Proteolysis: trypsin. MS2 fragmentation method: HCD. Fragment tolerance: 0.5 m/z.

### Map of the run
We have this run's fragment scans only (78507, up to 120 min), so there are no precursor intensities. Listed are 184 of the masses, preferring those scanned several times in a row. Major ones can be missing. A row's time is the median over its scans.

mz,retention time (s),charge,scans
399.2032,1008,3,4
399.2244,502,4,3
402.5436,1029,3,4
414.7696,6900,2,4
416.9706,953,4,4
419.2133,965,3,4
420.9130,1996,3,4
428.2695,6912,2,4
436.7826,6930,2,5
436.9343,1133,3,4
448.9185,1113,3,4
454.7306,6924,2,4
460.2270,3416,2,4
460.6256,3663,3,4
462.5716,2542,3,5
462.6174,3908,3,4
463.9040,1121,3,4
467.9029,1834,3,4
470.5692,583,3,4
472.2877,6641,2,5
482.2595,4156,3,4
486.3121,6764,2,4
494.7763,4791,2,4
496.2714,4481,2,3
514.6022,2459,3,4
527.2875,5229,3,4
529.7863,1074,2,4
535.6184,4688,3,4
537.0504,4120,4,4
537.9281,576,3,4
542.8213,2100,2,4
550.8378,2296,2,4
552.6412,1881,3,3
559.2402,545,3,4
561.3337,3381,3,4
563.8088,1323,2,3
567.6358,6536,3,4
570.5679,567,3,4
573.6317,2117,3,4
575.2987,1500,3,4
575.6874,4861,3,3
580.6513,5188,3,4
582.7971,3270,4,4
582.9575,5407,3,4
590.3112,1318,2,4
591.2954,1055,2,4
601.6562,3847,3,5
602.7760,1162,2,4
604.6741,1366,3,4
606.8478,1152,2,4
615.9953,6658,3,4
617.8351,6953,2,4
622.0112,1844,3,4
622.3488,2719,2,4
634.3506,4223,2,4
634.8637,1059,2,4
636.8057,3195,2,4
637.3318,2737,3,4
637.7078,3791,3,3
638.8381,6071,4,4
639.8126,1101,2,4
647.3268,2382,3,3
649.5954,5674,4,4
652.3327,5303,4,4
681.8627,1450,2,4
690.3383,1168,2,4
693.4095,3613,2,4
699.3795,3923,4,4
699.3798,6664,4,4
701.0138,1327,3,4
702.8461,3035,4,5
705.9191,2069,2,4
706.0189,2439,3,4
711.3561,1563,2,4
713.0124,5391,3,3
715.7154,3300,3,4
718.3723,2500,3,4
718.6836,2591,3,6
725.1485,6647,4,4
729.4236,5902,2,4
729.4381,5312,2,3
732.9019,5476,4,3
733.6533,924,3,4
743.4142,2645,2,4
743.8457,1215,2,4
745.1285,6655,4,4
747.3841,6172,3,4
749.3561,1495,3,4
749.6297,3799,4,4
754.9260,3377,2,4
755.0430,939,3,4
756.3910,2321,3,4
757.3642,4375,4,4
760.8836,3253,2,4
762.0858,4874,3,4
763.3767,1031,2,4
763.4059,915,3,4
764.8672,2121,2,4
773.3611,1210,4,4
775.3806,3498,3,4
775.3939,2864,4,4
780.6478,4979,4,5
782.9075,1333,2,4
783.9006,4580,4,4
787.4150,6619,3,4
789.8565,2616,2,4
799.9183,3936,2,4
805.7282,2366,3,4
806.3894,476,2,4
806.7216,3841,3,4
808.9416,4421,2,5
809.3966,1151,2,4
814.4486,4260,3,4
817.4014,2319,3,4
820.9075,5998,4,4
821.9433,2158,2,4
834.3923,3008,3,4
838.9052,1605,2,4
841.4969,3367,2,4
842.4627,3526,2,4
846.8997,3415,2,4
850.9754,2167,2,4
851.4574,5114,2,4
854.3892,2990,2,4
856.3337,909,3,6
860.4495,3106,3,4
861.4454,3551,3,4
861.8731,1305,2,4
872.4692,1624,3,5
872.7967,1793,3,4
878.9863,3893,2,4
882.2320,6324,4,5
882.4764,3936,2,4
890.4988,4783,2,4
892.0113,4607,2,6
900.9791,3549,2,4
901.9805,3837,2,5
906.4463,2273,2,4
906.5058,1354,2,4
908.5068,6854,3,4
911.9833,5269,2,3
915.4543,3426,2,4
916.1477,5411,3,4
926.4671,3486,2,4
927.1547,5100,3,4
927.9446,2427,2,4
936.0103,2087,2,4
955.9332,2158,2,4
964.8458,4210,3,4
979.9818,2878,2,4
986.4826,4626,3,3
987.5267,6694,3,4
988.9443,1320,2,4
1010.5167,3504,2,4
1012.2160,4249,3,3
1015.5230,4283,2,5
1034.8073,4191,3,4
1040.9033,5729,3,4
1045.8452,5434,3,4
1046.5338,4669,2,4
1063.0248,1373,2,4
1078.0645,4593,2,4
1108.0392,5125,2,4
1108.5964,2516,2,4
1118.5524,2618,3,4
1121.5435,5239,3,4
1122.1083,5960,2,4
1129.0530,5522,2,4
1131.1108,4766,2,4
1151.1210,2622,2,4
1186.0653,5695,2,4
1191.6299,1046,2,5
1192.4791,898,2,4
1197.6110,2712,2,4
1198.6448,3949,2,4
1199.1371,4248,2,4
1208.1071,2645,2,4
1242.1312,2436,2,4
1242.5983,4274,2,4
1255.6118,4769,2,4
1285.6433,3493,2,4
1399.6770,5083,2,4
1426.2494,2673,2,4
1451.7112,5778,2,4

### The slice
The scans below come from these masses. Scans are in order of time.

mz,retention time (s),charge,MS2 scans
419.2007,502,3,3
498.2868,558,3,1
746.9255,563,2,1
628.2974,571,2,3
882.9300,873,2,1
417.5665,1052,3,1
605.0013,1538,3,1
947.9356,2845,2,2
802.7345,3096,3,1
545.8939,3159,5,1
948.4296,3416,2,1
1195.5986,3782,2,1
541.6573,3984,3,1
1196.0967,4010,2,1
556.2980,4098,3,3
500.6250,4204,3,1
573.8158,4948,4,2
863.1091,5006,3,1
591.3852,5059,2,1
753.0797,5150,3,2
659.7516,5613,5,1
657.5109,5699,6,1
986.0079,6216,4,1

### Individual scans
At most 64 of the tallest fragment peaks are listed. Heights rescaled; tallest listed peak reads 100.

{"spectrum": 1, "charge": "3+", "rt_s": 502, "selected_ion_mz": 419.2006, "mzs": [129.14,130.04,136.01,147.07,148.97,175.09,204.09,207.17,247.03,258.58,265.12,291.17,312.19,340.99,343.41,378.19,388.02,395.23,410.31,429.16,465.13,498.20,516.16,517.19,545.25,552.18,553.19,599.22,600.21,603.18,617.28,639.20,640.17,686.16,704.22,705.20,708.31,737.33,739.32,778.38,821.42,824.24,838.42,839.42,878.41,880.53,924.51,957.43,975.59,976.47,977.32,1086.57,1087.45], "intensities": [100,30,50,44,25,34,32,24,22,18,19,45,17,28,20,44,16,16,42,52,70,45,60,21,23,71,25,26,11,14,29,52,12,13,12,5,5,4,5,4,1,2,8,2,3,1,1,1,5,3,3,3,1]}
Peptide: NRTGSTSSSSSGK
Estimated confidence: 99%
Fragment matches:
* 129.14 = y(1)-H2O
* 136.01 = b(2)^2+
* 147.07 = y(1)
* 204.09 = y(2)
* 258.58 = b(5)^2+
* 291.17 = y(3)
* 378.19 = y(4)
* 429.16 = b(4)
* 465.13 = y(5)
* 498.20 = b(5)-H2O
* 516.16 = b(5)
* 517.19 = b(5) isotope
* 552.18 = y(6)
* 553.19 = y(6) isotope
* 599.22 = b(6)-H2O
* 600.21 = b(6)-H2O isotope
* 617.28 = b(6)
* 639.20 = y(7)
* 640.17 = y(7) isotope
* 704.22 = b(7)
* 705.20 = b(7) isotope
* 878.41 = b(9)

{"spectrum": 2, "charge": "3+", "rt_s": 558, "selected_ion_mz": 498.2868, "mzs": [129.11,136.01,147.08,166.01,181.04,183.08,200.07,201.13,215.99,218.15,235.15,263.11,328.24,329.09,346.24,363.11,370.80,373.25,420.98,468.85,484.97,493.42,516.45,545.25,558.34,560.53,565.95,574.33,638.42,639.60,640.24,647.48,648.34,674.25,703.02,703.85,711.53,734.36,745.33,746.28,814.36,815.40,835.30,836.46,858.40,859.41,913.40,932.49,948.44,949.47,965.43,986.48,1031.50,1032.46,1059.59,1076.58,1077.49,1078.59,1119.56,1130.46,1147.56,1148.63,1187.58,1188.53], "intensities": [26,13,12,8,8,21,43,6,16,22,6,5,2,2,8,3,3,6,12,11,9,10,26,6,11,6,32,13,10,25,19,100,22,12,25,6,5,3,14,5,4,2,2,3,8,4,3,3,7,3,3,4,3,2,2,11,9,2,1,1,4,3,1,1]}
Peptide: AQYVVTRDTIKAK
Estimated confidence: 99%
Fragment matches:
* 129.11 = y(1)-H2O
* 136.01 = imm Y
* 147.08 = y(1)
* 183.08 = b(2)-NH3
* 200.07 = b(2)
* 218.15 = y(2)
* 328.24 = y(3)-H2O
* 346.24 = y(3)
* 363.11 = b(3)
* 516.45 = y(9)^2+
* 560.53 = y(5)
* 565.95 = y(10)^2+
* 574.33 = b(10)^2+
* 638.42 = b(11)^2+ or y(11)-H2O^2+
* 647.48 = y(11)^2+
* 674.25 = b(12)^2+
* 711.53 = y(12)^2+
* 932.49 = y(8)
* 1031.50 = y(9)
* 1032.46 = y(9) isotope
* 1147.56 = b(10)
* 1148.63 = b(10) isotope

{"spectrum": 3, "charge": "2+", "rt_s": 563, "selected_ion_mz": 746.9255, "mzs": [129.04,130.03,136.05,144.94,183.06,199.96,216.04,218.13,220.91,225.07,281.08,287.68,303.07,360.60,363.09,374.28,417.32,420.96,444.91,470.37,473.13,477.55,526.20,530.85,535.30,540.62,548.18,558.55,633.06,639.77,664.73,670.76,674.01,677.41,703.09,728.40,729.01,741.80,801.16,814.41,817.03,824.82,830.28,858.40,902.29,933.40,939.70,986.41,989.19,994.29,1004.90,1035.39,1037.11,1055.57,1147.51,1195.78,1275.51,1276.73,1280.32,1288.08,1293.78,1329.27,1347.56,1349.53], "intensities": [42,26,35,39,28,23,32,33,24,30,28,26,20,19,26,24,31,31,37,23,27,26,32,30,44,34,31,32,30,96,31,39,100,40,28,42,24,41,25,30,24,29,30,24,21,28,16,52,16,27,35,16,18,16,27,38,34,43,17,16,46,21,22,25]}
The same neutral mass as scan 2, in a different charge state and at about the same time. The peaks in common include that scan's b(2), b(3), b(10), b(12)^2+ and y(2).
Peptide: AQYVVTRDTIKAK
Estimated confidence: 90%
Fragment matches:
* 129.04 = y(1)-H2O
* 136.05 = imm Y
* 183.06 = b(2)-NH3
* 199.96 = b(2)
* 218.13 = y(2)
* 363.09 = b(3)
* 674.01 = b(12)^2+
* 933.40 = b(8)
* 1147.51 = b(10)
* 1275.51 = b(11)
* 1293.78 = y(11)

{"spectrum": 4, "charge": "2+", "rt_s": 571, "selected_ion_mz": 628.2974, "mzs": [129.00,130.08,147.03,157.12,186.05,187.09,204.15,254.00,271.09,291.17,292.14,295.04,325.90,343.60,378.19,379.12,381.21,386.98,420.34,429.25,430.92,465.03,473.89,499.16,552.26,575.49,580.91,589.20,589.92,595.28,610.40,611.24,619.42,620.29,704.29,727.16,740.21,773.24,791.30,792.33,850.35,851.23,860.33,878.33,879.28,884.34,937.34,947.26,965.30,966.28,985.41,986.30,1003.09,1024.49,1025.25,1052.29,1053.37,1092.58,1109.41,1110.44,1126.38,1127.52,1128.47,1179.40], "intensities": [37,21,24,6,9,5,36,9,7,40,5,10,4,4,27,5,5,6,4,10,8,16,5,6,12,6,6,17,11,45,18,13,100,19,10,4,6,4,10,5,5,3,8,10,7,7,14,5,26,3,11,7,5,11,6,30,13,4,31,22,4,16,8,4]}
Same neutral mass as scan 1, in a different charge state. Recurring here: that scan's b(7), b(9), y(1), y(2), y(3), y(4), y(5) and y(6).
Peptide: NRTGSTSSSSSGK
Estimated confidence: 99%
Fragment matches:
* 129.00 = y(1)-H2O
* 147.03 = y(1)
* 186.05 = y(2)-H2O
* 204.15 = y(2)
* 254.00 = b(2)-NH3
* 271.09 = b(2)
* 291.17 = y(3)
* 378.19 = y(4)
* 379.12 = y(4) isotope
* 429.25 = b(4)
* 465.03 = y(5)
* 499.16 = b(5)-NH3
* 552.26 = y(6)
* 589.20 = a(6)
* 619.42 = p-H2O^2+
* 704.29 = b(7)
* 740.21 = y(8)
* 773.24 = b(8)-H2O
* 791.30 = b(8)
* 792.33 = b(8) isotope
* 850.35 = a(9)
* 860.33 = b(9)-H2O
* 878.33 = b(9)
* 879.28 = b(9) isotope
* 884.34 = y(10)
* 937.34 = a(10)
* 947.26 = b(10)-H2O
* 965.30 = b(10)
* 966.28 = b(10) isotope
* 985.41 = y(11)
* 986.30 = y(11) isotope
* 1024.49 = a(11)
* 1052.29 = b(11)
* 1053.37 = b(11) isotope
* 1092.58 = b(12)-NH3
* 1109.41 = b(12)
* 1110.44 = b(12) isotope

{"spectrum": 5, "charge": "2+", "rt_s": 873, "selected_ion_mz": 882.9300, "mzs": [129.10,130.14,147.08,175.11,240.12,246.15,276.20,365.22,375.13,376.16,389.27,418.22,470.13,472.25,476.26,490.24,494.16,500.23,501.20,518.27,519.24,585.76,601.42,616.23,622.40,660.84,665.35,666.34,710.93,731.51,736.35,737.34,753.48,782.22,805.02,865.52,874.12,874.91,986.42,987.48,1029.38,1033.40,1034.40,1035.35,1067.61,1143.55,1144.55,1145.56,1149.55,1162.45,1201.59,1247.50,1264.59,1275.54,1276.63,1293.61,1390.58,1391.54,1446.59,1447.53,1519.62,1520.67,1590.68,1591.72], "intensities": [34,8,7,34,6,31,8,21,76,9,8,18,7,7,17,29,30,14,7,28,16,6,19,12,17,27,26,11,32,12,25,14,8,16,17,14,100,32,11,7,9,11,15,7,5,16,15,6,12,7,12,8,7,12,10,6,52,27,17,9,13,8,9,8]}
Peptide: SAADRDAAFEKIN[Deamidated]EAR
Estimated confidence: 98%
Fragment matches:
* 175.11 = y(1)
* 246.15 = y(2)
* 375.13 = y(3)
* 376.16 = y(3) isotope
* 472.25 = y(4)-H2O
* 490.24 = y(4)
* 501.20 = b(5)
* 616.23 = b(6)
* 710.93 = y(12)^2+
* 731.51 = y(6)
* 874.12 = p-H2O^2+
* 1034.40 = b(10)
* 1035.35 = b(10) isotope
* 1149.55 = y(10)
* 1162.45 = b(11)
* 1264.59 = y(11)
* 1275.54 = b(12)
* 1276.63 = b(12) isotope
* 1390.58 = b(13)
* 1391.54 = b(13) isotope
* 1519.62 = b(14)
* 1520.67 = b(14) isotope
* 1590.68 = b(15)
* 1591.72 = b(15) isotope

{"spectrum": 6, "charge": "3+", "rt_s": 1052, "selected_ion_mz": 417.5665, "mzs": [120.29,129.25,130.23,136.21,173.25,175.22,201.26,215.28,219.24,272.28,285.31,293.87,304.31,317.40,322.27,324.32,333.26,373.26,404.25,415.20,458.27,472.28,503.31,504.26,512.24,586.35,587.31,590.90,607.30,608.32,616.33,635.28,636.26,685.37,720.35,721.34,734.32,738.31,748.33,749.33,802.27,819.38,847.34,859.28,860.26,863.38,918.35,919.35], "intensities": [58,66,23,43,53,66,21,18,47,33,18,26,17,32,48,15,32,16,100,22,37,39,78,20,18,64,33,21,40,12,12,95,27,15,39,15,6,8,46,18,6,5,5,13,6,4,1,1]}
Peptide: SREVYIVATGR
Estimated confidence: 99%
Fragment matches:
* 136.21 = imm Y
* 175.22 = y(1)
* 333.26 = y(3)
* 373.26 = b(3)
* 404.25 = y(4)
* 415.20 = b(7)-H2O^2+
* 472.28 = b(4)
* 503.31 = y(5)
* 616.33 = y(6)
* 635.28 = b(5)
* 636.26 = b(5) isotope
* 748.33 = b(6)
* 749.33 = b(6) isotope
* 847.34 = b(7)

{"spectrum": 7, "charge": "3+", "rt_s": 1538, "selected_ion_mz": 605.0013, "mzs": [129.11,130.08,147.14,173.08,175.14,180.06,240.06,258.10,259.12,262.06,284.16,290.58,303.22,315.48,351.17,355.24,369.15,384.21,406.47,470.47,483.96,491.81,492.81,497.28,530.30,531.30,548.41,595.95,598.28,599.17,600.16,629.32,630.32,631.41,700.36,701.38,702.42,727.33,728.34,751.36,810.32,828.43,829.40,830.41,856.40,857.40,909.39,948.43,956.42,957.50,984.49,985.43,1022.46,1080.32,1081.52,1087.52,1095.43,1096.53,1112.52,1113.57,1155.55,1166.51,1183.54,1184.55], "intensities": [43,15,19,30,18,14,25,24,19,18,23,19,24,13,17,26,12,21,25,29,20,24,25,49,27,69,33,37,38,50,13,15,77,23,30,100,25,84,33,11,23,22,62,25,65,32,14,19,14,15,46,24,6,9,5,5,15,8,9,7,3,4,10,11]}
Peptide: RLNITEEQQAVLN[Deamidated]RK
Estimated confidence: 90%
Fragment matches:
* 129.11 = a(1)
* 147.14 = y(1)
* 303.22 = y(2)
* 351.17 = y(6)^2+
* 384.21 = b(3)
* 492.81 = b(8)^2+
* 497.28 = b(4)
* 531.30 = y(4)
* 598.28 = b(5)
* 599.17 = p-H2O^3+
* 630.32 = y(5)
* 631.41 = y(5) isotope
* 701.38 = y(6)
* 702.42 = y(6) isotope
* 727.33 = b(6)
* 728.34 = b(6) isotope
* 829.40 = y(7)
* 830.41 = y(7) isotope
* 856.40 = b(7)
* 857.40 = b(7) isotope
* 957.50 = y(8)
* 984.49 = b(8)
* 985.43 = b(8) isotope
* 1112.52 = b(9)
* 1113.57 = b(9) isotope
* 1155.55 = a(10)
* 1166.51 = b(10)-NH3
* 1183.54 = b(10)

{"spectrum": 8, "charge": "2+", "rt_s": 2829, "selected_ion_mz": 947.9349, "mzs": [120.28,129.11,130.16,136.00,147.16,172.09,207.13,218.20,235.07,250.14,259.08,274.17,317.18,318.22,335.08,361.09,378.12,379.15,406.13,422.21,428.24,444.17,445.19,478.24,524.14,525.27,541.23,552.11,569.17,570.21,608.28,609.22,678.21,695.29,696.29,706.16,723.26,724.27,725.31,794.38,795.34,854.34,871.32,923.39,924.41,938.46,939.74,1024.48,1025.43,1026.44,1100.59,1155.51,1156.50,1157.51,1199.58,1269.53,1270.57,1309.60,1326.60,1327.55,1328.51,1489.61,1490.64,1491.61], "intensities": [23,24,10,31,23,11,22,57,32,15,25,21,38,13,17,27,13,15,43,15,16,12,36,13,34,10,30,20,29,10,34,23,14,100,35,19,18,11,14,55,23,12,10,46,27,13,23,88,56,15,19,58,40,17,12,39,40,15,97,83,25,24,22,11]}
Peptide: FSGNYGNMTEVSYQVAK
Estimated confidence: 99%
Fragment matches:
* 129.11 = y(1)-H2O
* 136.00 = imm Y
* 147.16 = y(1)
* 207.13 = a(2)
* 218.20 = y(2)
* 235.07 = b(2)
* 274.17 = b(3)-H2O
* 317.18 = y(3)
* 378.12 = a(4)
* 406.13 = b(4)
* 428.24 = y(4)-NH3
* 445.19 = y(4)
* 541.23 = a(5)
* 552.11 = b(5)-NH3
* 569.17 = b(5)
* 570.21 = b(5) isotope
* 608.28 = y(5)
* 678.21 = y(6)-NH3
* 695.29 = y(6)
* 696.29 = y(6) isotope
* 723.26 = b(7)-NH3
* 794.38 = y(7)
* 795.34 = y(7) isotope
* 854.34 = b(8)-NH3
* 871.32 = b(8)
* 923.39 = y(8)
* 924.41 = y(8) isotope
* 1024.48 = y(9)
* 1025.43 = y(9) isotope
* 1155.51 = y(10)
* 1156.50 = y(10) isotope
* 1269.53 = y(11)
* 1309.60 = y(12)-NH3
* 1326.60 = y(12)
* 1327.55 = y(12) isotope
* 1489.61 = y(13)
* 1490.64 = y(13) isotope

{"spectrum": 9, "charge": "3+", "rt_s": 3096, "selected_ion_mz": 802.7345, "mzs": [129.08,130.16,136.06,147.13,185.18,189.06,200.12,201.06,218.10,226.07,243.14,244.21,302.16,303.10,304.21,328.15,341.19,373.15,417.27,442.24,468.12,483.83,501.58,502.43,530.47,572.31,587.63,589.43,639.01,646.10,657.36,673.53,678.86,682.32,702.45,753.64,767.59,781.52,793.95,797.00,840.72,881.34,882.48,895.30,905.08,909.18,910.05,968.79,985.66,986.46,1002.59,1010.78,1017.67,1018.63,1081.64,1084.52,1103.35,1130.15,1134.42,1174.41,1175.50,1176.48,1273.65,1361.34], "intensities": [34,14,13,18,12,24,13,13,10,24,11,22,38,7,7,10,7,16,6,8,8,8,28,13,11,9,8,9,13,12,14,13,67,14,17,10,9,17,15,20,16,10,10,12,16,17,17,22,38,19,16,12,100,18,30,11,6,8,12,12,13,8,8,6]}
Peptide: MGIAPQQM[Oxidation]LFVGDSRNDIQAAK
Estimated confidence: 99%
Fragment matches:
* 129.08 = y(1)-H2O
* 147.13 = y(1)
* 189.06 = b(2)
* 200.12 = y(2)-H2O
* 218.10 = y(2)
* 302.16 = b(3)
* 373.15 = b(4)
* 417.27 = y(4)
* 442.24 = a(5)
* 530.47 = y(5)
* 587.63 = y(11)^2+
* 678.86 = y(18)^3+
* 767.59 = y(14)^2+
* 797.00 = p-H2O^3+
* 881.34 = b(16)^2+
* 905.08 = y(16)^2+
* 1002.59 = y(9)
* 1017.67 = y(18)^2+
* 1273.65 = y(12)

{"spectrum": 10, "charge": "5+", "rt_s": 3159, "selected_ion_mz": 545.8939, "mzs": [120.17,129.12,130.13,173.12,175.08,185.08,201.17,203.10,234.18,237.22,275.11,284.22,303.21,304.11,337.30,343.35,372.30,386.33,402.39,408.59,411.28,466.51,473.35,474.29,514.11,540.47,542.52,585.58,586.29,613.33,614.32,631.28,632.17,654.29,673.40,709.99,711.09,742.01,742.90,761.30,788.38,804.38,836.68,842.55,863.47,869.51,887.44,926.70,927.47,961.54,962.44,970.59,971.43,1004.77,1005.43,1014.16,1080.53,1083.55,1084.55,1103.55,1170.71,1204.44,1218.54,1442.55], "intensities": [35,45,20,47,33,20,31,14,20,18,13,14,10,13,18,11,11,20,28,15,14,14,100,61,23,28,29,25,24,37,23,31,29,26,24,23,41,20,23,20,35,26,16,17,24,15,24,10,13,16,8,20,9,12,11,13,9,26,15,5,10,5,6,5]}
Peptide: ISNGEGVERVFQTHSPVVDSIAVKR via the M+1 peak
Estimated confidence: 50%
Could also be: ISNGEGVER[Deamidated]VFQTHSPVVDSIAVKR (25%); ISN[Deamidated]GEGVERVFQTHSPVVDSIAVKR (5%); ISNGEGVERVFQ[Deamidated]THSPVVDSIAVKR (5%)
Fragment matches (first sequence):
* 120.17 = imm F
* 173.12 = a(2)
* 175.08 = y(1)
* 201.17 = b(2)
* 237.22 = y(4)^2+
* 303.21 = y(2)
* 337.30 = y(6)^2+
* 372.30 = b(4)
* 402.39 = y(3)
* 473.35 = y(4)
* 586.29 = y(5)
* 613.33 = b(17)^3+
* 654.29 = y(12)^2+
* 673.40 = y(6)
* 788.38 = y(7)
* 804.38 = y(22)^3+
* 842.55 = y(15)^2+
* 869.51 = y(8)-H2O
* 887.44 = y(8)
* 1083.55 = y(10)
* 1084.55 = y(10) isotope
* 1103.55 = y(20)-H2O^2+
* 1170.71 = y(11)

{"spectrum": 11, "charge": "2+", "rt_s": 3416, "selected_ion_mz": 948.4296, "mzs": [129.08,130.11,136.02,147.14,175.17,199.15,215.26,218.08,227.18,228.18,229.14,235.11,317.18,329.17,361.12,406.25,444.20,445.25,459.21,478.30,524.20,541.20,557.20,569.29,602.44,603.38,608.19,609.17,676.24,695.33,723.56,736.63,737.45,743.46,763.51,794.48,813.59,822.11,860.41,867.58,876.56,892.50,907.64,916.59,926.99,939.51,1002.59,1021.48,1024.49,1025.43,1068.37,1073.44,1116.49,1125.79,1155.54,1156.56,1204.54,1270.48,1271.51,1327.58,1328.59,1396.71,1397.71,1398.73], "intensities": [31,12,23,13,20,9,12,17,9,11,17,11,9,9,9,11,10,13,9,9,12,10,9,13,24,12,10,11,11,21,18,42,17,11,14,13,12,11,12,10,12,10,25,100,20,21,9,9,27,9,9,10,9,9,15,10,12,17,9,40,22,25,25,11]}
Relative to scan 8, this peptide measures about 0.99 Da heavier. The peaks in common include scan 8's y(1), y(2), y(3), y(4), y(6), y(7), y(9) and y(10).
Peptide: FSGNYGN[Deamidated]MTEVSYQVAK
Estimated confidence: 95%
Fragment matches:
* 129.08 = y(1)-H2O
* 136.02 = imm Y
* 147.14 = y(1)
* 218.08 = y(2)
* 235.11 = b(2)
* 317.18 = y(3)
* 406.25 = b(4)
* 445.25 = y(4)
* 541.20 = a(5)
* 569.29 = b(5)
* 608.19 = b(6)-H2O
* 609.17 = b(6)-NH3
* 695.33 = y(6)
* 794.48 = y(7)
* 939.51 = p-H2O^2+
* 1024.49 = y(9)
* 1025.43 = y(9) isotope
* 1155.54 = y(10)
* 1156.56 = y(10) isotope
* 1270.48 = y(11) or b(12)-H2O
* 1327.58 = y(12)
* 1328.59 = y(12) isotope

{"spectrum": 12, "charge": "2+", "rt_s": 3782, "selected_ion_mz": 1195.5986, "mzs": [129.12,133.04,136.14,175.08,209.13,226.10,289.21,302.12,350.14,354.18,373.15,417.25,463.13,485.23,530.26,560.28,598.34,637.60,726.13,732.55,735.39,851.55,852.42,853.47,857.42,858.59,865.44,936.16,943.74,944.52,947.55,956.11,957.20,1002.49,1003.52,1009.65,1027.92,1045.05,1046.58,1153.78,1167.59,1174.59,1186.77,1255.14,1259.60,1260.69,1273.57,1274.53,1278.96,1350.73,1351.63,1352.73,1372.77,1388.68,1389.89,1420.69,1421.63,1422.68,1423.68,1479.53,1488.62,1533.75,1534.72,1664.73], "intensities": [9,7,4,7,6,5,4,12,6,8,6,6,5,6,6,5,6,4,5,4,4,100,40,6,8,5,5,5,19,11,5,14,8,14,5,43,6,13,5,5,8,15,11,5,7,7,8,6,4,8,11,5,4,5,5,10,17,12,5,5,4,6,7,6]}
Compared with scan 9, the neutral mass is about 16.00 Da lighter. The peaks in common include that scan's b(3), b(4), y(4), y(5) and y(9). Moved by the same mass, divided by the ion's charge: that scan's y(18)^2+ to 1009.65.
Peptide: MGIAPQQMLFVGDSRNDIQAAK
Estimated confidence: 99%
Fragment matches:
* 129.12 = y(1)-H2O
* 289.21 = y(3)
* 302.12 = b(3)
* 373.15 = b(4)
* 417.25 = y(4)
* 530.26 = y(5)
* 598.34 = b(6)
* 857.42 = b(8)
* 858.59 = b(8) isotope
* 1002.49 = y(9)
* 1003.52 = y(9) isotope
* 1009.65 = y(18)^2+
* 1045.05 = y(19)^2+
* 1174.59 = y(11)
* 1186.77 = p-H2O^2+
* 1273.57 = b(12) or y(12)
* 1388.68 = b(13)
* 1420.69 = y(13)
* 1533.75 = y(14)
* 1534.72 = y(14) isotope
* 1664.73 = y(15)

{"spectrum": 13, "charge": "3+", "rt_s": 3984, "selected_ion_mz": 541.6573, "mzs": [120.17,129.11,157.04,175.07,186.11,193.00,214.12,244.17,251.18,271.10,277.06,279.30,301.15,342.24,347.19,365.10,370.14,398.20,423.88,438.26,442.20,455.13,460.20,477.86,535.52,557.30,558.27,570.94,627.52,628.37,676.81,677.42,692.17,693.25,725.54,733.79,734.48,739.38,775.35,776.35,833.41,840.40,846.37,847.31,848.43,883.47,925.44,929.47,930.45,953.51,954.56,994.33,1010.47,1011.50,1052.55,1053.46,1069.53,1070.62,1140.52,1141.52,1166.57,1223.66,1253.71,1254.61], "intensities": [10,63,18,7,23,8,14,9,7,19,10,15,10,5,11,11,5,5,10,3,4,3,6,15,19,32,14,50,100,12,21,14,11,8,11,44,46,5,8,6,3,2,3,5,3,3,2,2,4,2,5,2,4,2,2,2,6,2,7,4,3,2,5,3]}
Peptide: none found

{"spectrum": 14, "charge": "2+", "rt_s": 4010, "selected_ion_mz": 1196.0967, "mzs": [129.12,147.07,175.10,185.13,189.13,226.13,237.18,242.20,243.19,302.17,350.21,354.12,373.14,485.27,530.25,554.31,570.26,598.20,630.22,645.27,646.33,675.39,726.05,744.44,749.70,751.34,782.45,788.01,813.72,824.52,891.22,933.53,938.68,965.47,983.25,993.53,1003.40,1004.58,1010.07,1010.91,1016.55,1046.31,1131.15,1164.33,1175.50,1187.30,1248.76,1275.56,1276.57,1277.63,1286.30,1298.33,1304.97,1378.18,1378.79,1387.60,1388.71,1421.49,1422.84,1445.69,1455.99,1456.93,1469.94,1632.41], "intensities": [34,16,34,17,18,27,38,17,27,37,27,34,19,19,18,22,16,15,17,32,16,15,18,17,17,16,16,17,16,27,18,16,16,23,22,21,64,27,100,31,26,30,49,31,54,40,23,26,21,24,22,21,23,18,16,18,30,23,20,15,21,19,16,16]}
Against scan 12, the neutral mass is about 1.00 Da heavier. The peaks in common include that scan's b(3), b(4), b(6), b(13), y(5) and y(18)^2+.
Peptide: MGIAPQQMLFVGDSRN[Deamidated]DIQAAK
Estimated confidence: 75%
Could also be: MGIAPQQMLFVGDSR[Deamidated]NDIQAAK (15%)
Too few site-determining ions to place the modification firmly.
Fragment matches (first sequence):
* 129.12 = y(1)-H2O
* 147.07 = y(1)
* 189.13 = b(2)
* 302.17 = b(3)
* 373.14 = b(4)
* 530.25 = y(5)
* 570.26 = a(6)
* 598.20 = b(6)
* 645.27 = y(6)
* 646.33 = y(6) isotope
* 824.52 = y(15)-H2O^2+
* 1003.40 = y(9)
* 1004.58 = y(9) isotope
* 1010.07 = y(18)^2+
* 1175.50 = y(11)
* 1187.30 = p-H2O^2+
* 1388.71 = b(13)
* 1421.49 = y(13)

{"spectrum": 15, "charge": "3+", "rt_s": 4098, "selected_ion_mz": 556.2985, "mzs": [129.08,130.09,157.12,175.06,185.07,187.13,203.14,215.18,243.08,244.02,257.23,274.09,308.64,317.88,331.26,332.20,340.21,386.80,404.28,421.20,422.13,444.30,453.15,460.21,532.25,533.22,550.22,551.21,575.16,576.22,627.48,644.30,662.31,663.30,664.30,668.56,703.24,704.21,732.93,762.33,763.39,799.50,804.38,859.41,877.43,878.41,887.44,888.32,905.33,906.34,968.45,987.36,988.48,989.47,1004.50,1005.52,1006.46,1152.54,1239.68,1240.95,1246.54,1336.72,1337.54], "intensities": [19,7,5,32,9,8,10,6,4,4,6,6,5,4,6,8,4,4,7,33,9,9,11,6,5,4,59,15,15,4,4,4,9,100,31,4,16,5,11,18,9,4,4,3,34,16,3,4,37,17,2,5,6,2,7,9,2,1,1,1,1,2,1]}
Peptide: TTKPSFQDVLEFVR
Estimated confidence: 99%
Fragment matches:
* 175.06 = y(1)
* 185.07 = b(2)-H2O
* 203.14 = b(2)
* 274.09 = y(2)
* 331.26 = b(3)
* 386.80 = b(7)-H2O^2+
* 404.28 = y(3)-NH3
* 421.20 = y(3)
* 422.13 = y(3) isotope
* 444.30 = b(8)-H2O^2+
* 453.15 = b(8)^2+
* 532.25 = y(4)-H2O
* 550.22 = y(4)
* 551.21 = y(4) isotope
* 644.30 = b(6)-H2O
* 662.31 = b(6)
* 663.30 = y(5)
* 664.30 = y(5) isotope
* 732.93 = y(12)^2+
* 762.33 = y(6)
* 763.39 = y(6) isotope
* 859.41 = y(7)-H2O
* 877.43 = y(7)
* 878.41 = y(7) isotope
* 887.44 = b(8)-H2O
* 888.32 = b(8)-NH3
* 905.33 = b(8)
* 906.34 = b(8) isotope
* 988.48 = y(8)-NH3
* 989.47 = y(8)-NH3 isotope
* 1004.50 = b(9)
* 1005.52 = y(8)
* 1006.46 = y(8) isotope
* 1152.54 = y(9)
* 1239.68 = y(10)
* 1246.54 = b(11)
* 1336.72 = y(11)
* 1337.54 = y(11) isotope

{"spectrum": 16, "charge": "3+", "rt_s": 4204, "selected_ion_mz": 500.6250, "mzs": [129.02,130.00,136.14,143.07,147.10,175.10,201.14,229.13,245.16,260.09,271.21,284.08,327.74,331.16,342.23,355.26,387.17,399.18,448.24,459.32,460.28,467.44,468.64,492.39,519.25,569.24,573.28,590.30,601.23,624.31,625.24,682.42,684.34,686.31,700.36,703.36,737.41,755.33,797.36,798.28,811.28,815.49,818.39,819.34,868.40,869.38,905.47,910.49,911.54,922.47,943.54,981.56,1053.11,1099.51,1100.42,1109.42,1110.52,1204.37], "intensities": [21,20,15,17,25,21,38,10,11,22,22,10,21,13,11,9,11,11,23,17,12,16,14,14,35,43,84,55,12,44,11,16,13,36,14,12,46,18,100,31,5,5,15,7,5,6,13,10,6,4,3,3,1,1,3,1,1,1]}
Peptide: LAREVLDIAAGMIK
Estimated confidence: 99%
Fragment matches:
* 129.02 = y(1)-H2O
* 147.10 = y(1)
* 260.09 = y(2)
* 399.18 = b(7)^2+
* 448.24 = y(4)
* 519.25 = y(5)
* 569.24 = b(5)
* 573.28 = y(6)-NH3
* 590.30 = y(6)
* 682.42 = b(6)
* 686.31 = y(7)-NH3
* 703.36 = y(7)
* 797.36 = b(7)
* 798.28 = b(7) isotope
* 818.39 = y(8)
* 819.34 = y(8) isotope
* 910.49 = b(8)
* 911.54 = b(8) isotope
* 981.56 = b(9)

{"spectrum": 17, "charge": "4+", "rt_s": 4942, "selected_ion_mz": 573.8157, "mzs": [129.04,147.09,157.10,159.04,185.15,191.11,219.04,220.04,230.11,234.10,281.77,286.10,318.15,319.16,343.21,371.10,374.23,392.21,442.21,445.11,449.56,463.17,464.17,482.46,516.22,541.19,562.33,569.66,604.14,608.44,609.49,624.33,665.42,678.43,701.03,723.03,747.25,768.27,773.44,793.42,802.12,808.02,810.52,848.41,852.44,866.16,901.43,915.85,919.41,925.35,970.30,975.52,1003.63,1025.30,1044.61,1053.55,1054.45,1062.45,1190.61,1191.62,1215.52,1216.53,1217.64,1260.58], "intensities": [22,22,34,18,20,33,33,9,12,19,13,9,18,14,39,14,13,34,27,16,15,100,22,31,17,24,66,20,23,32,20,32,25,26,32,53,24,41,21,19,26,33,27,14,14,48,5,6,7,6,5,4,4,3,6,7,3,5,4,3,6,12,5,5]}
Peptide: KLTPVTQLYVSVDASTR[Deamidated]DGLK
Estimated confidence: 65%
Fragment matches:
* 129.04 = y(1)-H2O
* 147.09 = y(1)
* 159.04 = y(3)^2+
* 343.21 = b(3)
* 482.46 = y(9)^2+
* 569.66 = p-H2O^4+
* 665.42 = b(12)^2+
* 678.43 = b(19)^3+ or y(19)-H2O^3+
* 723.03 = b(13)^2+
* 768.27 = b(7)
* 793.42 = b(15)-NH3^2+ or b(15)-H2O^2+
* 802.12 = b(15)^2+
* 848.41 = y(8)
* 852.44 = b(16)^2+
* 975.52 = y(18)^2+
* 1044.61 = b(9)
* 1062.45 = y(10)

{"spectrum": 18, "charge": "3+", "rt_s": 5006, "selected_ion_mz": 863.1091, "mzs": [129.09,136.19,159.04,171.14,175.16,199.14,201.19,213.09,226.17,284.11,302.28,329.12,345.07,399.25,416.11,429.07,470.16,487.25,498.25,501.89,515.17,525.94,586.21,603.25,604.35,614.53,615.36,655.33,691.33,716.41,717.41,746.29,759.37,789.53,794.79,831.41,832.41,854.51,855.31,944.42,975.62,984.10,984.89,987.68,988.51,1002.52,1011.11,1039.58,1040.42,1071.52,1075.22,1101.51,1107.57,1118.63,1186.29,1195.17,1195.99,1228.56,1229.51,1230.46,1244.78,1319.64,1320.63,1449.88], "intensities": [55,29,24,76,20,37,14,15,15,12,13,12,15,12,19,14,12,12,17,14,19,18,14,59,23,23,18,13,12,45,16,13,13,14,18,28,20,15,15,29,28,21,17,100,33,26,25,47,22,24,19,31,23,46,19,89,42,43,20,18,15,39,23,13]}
Peptide: VVN[Deamidated]DNAPQTAKEPDYLDIPAFLR
Estimated confidence: 80%
Could also be: VVNDN[Deamidated]APQTAKEPDYLDIPAFLR (15%)
Too few site-determining ions to place the modification firmly.
Fragment matches (first sequence):
* 136.19 = imm Y
* 171.14 = a(2)
* 175.16 = y(1)
* 199.14 = b(2)
* 302.28 = y(5)^2+
* 429.07 = b(4)
* 515.17 = a(5)
* 586.21 = y(5)-NH3 or a(6)
* 603.25 = y(5)
* 604.35 = y(5) isotope
* 716.41 = y(6)
* 717.41 = y(6) isotope
* 831.41 = y(7)
* 944.42 = y(8)
* 984.10 = b(18)-H2O^2+
* 987.68 = y(17)^2+
* 1107.57 = y(9)
* 1195.17 = y(21)^2+
* 1244.78 = y(22)^2+
* 1319.64 = y(11)
* 1320.63 = y(11) isotope

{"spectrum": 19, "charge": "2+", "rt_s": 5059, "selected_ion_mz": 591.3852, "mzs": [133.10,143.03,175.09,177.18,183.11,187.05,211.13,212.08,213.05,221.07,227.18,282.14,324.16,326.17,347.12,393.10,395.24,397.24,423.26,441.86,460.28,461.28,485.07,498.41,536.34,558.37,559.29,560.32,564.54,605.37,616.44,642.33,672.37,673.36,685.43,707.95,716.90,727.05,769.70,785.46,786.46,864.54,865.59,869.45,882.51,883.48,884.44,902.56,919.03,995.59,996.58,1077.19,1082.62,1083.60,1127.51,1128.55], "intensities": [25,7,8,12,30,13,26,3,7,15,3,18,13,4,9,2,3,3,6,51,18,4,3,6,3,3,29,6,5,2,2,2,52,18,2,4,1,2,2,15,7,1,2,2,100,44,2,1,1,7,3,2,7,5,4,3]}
Peptide: VSLPILVLTAR
Estimated confidence: 99%
Fragment matches:
* 175.09 = y(1)
* 187.05 = b(2)
* 282.14 = b(3)-H2O
* 347.12 = y(3)
* 397.24 = b(4)
* 441.86 = y(8)^2+
* 460.28 = y(4)
* 461.28 = y(4) isotope
* 498.41 = y(9)^2+
* 559.29 = y(5)
* 560.32 = y(5) isotope
* 605.37 = b(6)-H2O
* 672.37 = y(6)
* 673.36 = y(6) isotope
* 785.46 = y(7)
* 786.46 = y(7) isotope
* 864.54 = y(8)-H2O
* 865.59 = y(8)-NH3
* 882.51 = y(8)
* 883.48 = y(8) isotope
* 995.59 = y(9)
* 996.58 = y(9) isotope
* 1082.62 = y(10)
* 1083.60 = y(10) isotope

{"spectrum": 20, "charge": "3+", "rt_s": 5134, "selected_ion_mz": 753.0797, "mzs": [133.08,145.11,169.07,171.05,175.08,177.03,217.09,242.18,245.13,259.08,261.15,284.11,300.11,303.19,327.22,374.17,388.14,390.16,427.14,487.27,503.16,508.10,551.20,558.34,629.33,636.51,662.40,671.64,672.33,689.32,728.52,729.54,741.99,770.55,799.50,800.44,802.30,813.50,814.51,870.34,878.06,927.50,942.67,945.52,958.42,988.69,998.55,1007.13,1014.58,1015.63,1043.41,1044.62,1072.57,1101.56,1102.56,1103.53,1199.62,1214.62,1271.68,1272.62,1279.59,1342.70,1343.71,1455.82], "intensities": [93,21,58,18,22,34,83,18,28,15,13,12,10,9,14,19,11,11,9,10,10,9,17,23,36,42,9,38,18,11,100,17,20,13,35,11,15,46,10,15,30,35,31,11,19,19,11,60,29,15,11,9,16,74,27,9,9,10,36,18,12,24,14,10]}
Peptide: [Acetyl]-M[Oxidation]LATLWLVGLSLPMLWAQR
Estimated confidence: 90%
Fragment matches:
* 175.08 = y(1)
* 303.19 = y(2) or b(2)
* 374.17 = y(3) or b(3)
* 508.10 = y(8)^2+
* 551.20 = y(9)^2+
* 636.51 = y(11)^2+
* 942.67 = y(16)^2+ or b(16)^2+
* 1014.58 = y(8)
* 1015.63 = y(8) isotope
* 1043.41 = b(9)
* 1101.56 = y(9)
* 1102.56 = y(9) isotope
* 1214.62 = y(10)
* 1271.68 = y(11)
* 1272.62 = y(11) isotope

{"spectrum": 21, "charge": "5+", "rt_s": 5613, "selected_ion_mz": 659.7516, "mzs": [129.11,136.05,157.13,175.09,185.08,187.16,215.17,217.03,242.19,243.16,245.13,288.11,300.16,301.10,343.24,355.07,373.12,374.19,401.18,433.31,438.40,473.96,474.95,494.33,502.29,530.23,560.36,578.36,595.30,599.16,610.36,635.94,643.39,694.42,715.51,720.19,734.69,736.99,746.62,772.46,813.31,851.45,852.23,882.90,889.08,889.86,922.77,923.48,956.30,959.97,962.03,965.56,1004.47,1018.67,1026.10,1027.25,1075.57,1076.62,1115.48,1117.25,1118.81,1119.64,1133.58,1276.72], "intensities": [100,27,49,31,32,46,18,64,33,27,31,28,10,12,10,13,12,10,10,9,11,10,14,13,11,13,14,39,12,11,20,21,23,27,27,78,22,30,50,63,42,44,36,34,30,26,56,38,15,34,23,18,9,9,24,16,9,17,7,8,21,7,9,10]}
Peptide: GVMLQTLDSLWKEHLAAMDYLRQGIHLR
Estimated confidence: 99%
Fragment matches:
* 129.11 = a(2)
* 136.05 = imm Y
* 157.13 = b(2) or y(1)-H2O
* 175.09 = y(1)
* 288.11 = y(2) or b(3)
* 373.12 = a(4)
* 401.18 = b(4)
* 578.36 = y(9)^2+ or y(5)-NH3
* 595.30 = y(5)
* 635.94 = y(10)^2+ or y(16)-H2O^3+
* 736.99 = y(12)^2+
* 746.62 = y(18)^3+
* 772.46 = y(13)^2+
* 813.31 = y(20)^3+
* 851.45 = y(21)^3+
* 922.77 = y(23)^3+
* 962.03 = y(16)^2+
* 965.56 = y(24)^3+
* 1026.10 = y(17)^2+
* 1276.72 = y(21)^2+

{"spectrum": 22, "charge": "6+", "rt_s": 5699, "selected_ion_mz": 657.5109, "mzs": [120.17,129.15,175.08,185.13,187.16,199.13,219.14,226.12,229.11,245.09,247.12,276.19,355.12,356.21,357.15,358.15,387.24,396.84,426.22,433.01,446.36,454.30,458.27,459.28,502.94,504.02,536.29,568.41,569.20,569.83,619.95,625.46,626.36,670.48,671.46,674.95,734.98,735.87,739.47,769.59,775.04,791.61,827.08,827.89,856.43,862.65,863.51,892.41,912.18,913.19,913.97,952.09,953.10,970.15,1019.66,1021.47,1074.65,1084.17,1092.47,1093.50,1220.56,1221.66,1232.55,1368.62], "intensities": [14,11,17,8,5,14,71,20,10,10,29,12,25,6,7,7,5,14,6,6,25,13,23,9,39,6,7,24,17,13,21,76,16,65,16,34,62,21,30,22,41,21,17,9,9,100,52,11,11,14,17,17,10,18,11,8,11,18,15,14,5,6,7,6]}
Peptide: LHK[Trimethyl]AHYVLMNVEAPQEVIDELETTFRFNDAVIR
Estimated confidence: 70%
Fragment matches:
* 120.17 = imm F
* 175.08 = y(1)
* 247.12 = b(4)^2+
* 387.24 = y(3)
* 396.84 = b(6)^2+
* 446.36 = b(7)^2+
* 458.27 = y(4)
* 459.28 = y(4) isotope
* 502.94 = b(8)^2+
* 568.41 = b(9)^2+
* 619.95 = y(10)^2+
* 625.46 = b(10)^2+
* 670.48 = y(11)^2+
* 674.95 = b(11)^2+
* 734.98 = y(12)^2+
* 739.47 = b(12)^2+
* 775.04 = b(13)^2+
* 791.61 = y(13)^2+
* 952.09 = b(16)^2+
* 970.15 = y(16)^2+
* 1019.66 = y(17)^2+
* 1084.17 = y(18)^2+
* 1220.56 = y(10)-H2O

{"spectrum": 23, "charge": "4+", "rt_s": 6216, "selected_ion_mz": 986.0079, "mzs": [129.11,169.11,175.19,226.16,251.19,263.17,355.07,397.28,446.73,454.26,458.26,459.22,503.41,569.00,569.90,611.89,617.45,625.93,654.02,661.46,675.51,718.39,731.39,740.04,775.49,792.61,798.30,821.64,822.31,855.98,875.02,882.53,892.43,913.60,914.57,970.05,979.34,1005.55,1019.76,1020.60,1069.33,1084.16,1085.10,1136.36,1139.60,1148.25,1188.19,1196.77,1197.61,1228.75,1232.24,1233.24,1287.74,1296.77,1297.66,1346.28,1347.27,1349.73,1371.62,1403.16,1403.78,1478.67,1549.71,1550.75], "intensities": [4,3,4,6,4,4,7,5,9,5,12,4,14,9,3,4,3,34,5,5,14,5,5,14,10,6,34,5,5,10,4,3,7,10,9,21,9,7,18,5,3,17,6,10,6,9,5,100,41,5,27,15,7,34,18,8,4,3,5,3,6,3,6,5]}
Peptide: LHK[Carbamyl]AHYVLMNVEAPQEVIDELETTFRFNDAVIR
Estimated confidence: 85%
Fragment matches:
* 175.19 = y(1)
* 251.19 = b(2)
* 397.28 = b(6)^2+
* 446.73 = b(7)^2+
* 458.26 = y(4)
* 459.22 = y(4) isotope
* 503.41 = b(8)^2+
* 569.00 = b(9)^2+
* 625.93 = b(10)^2+
* 675.51 = b(11)^2+
* 740.04 = b(12)^2+
* 775.49 = b(13)^2+ or b(6)-H2O
* 798.30 = y(20)^3+
* 855.98 = y(14)^2+
* 892.43 = b(7)
* 913.60 = y(15)^2+
* 970.05 = y(16)^2+
* 1005.55 = b(8)
* 1019.76 = y(17)^2+
* 1084.16 = y(18)^2+
* 1136.36 = b(9)
* 1148.25 = y(19)^2+
* 1196.77 = y(20)^2+
* 1232.24 = y(21)^2+
* 1287.74 = y(22)-H2O^2+
* 1296.77 = y(22)^2+
* 1346.28 = y(23)^2+
* 1349.73 = b(11)
* 1478.67 = b(12)
* 1549.71 = b(13)
* 1550.75 = b(13) isotope

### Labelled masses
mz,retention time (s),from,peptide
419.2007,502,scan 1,NRTGSTSSSSSGK
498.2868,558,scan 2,AQYVVTRDTIKAK
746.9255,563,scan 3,AQYVVTRDTIKAK
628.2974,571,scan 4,NRTGSTSSSSSGK
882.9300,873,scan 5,SAADRDAAFEKIN[Deamidated]EAR
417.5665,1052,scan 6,SREVYIVATGR
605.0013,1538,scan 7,RLNITEEQQAVLN[Deamidated]RK
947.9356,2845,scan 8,FSGNYGNMTEVSYQVAK
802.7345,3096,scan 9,MGIAPQQM[Oxidation]LFVGDSRNDIQAAK
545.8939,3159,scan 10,ISNGEGVERVFQTHSPVVDSIAVKR via the M+1 peak (modification uncertain)
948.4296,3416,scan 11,FSGNYGN[Deamidated]MTEVSYQVAK
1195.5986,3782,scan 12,MGIAPQQMLFVGDSRNDIQAAK
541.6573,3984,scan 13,unlabelled
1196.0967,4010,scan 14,MGIAPQQMLFVGDSRN[Deamidated]DIQAAK (site uncertain)
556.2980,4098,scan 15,TTKPSFQDVLEFVR
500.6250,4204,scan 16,LAREVLDIAAGMIK
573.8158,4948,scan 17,KLTPVTQLYVSVDASTR[Deamidated]DGLK (uncertain)
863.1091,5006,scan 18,VVN[Deamidated]DNAPQTAKEPDYLDIPAFLR (site uncertain)
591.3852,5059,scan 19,VSLPILVLTAR
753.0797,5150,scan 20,[Acetyl]-M[Oxidation]LATLWLVGLSLPMLWAQR
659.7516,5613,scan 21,GVMLQTLDSLWKEHLAAMDYLRQGIHLR
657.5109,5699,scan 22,LHK[Trimethyl]AHYVLMNVEAPQEVIDELETTFRFNDAVIR (uncertain)
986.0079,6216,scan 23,LHK[Carbamyl]AHYVLMNVEAPQEVIDELETTFRFNDAVIR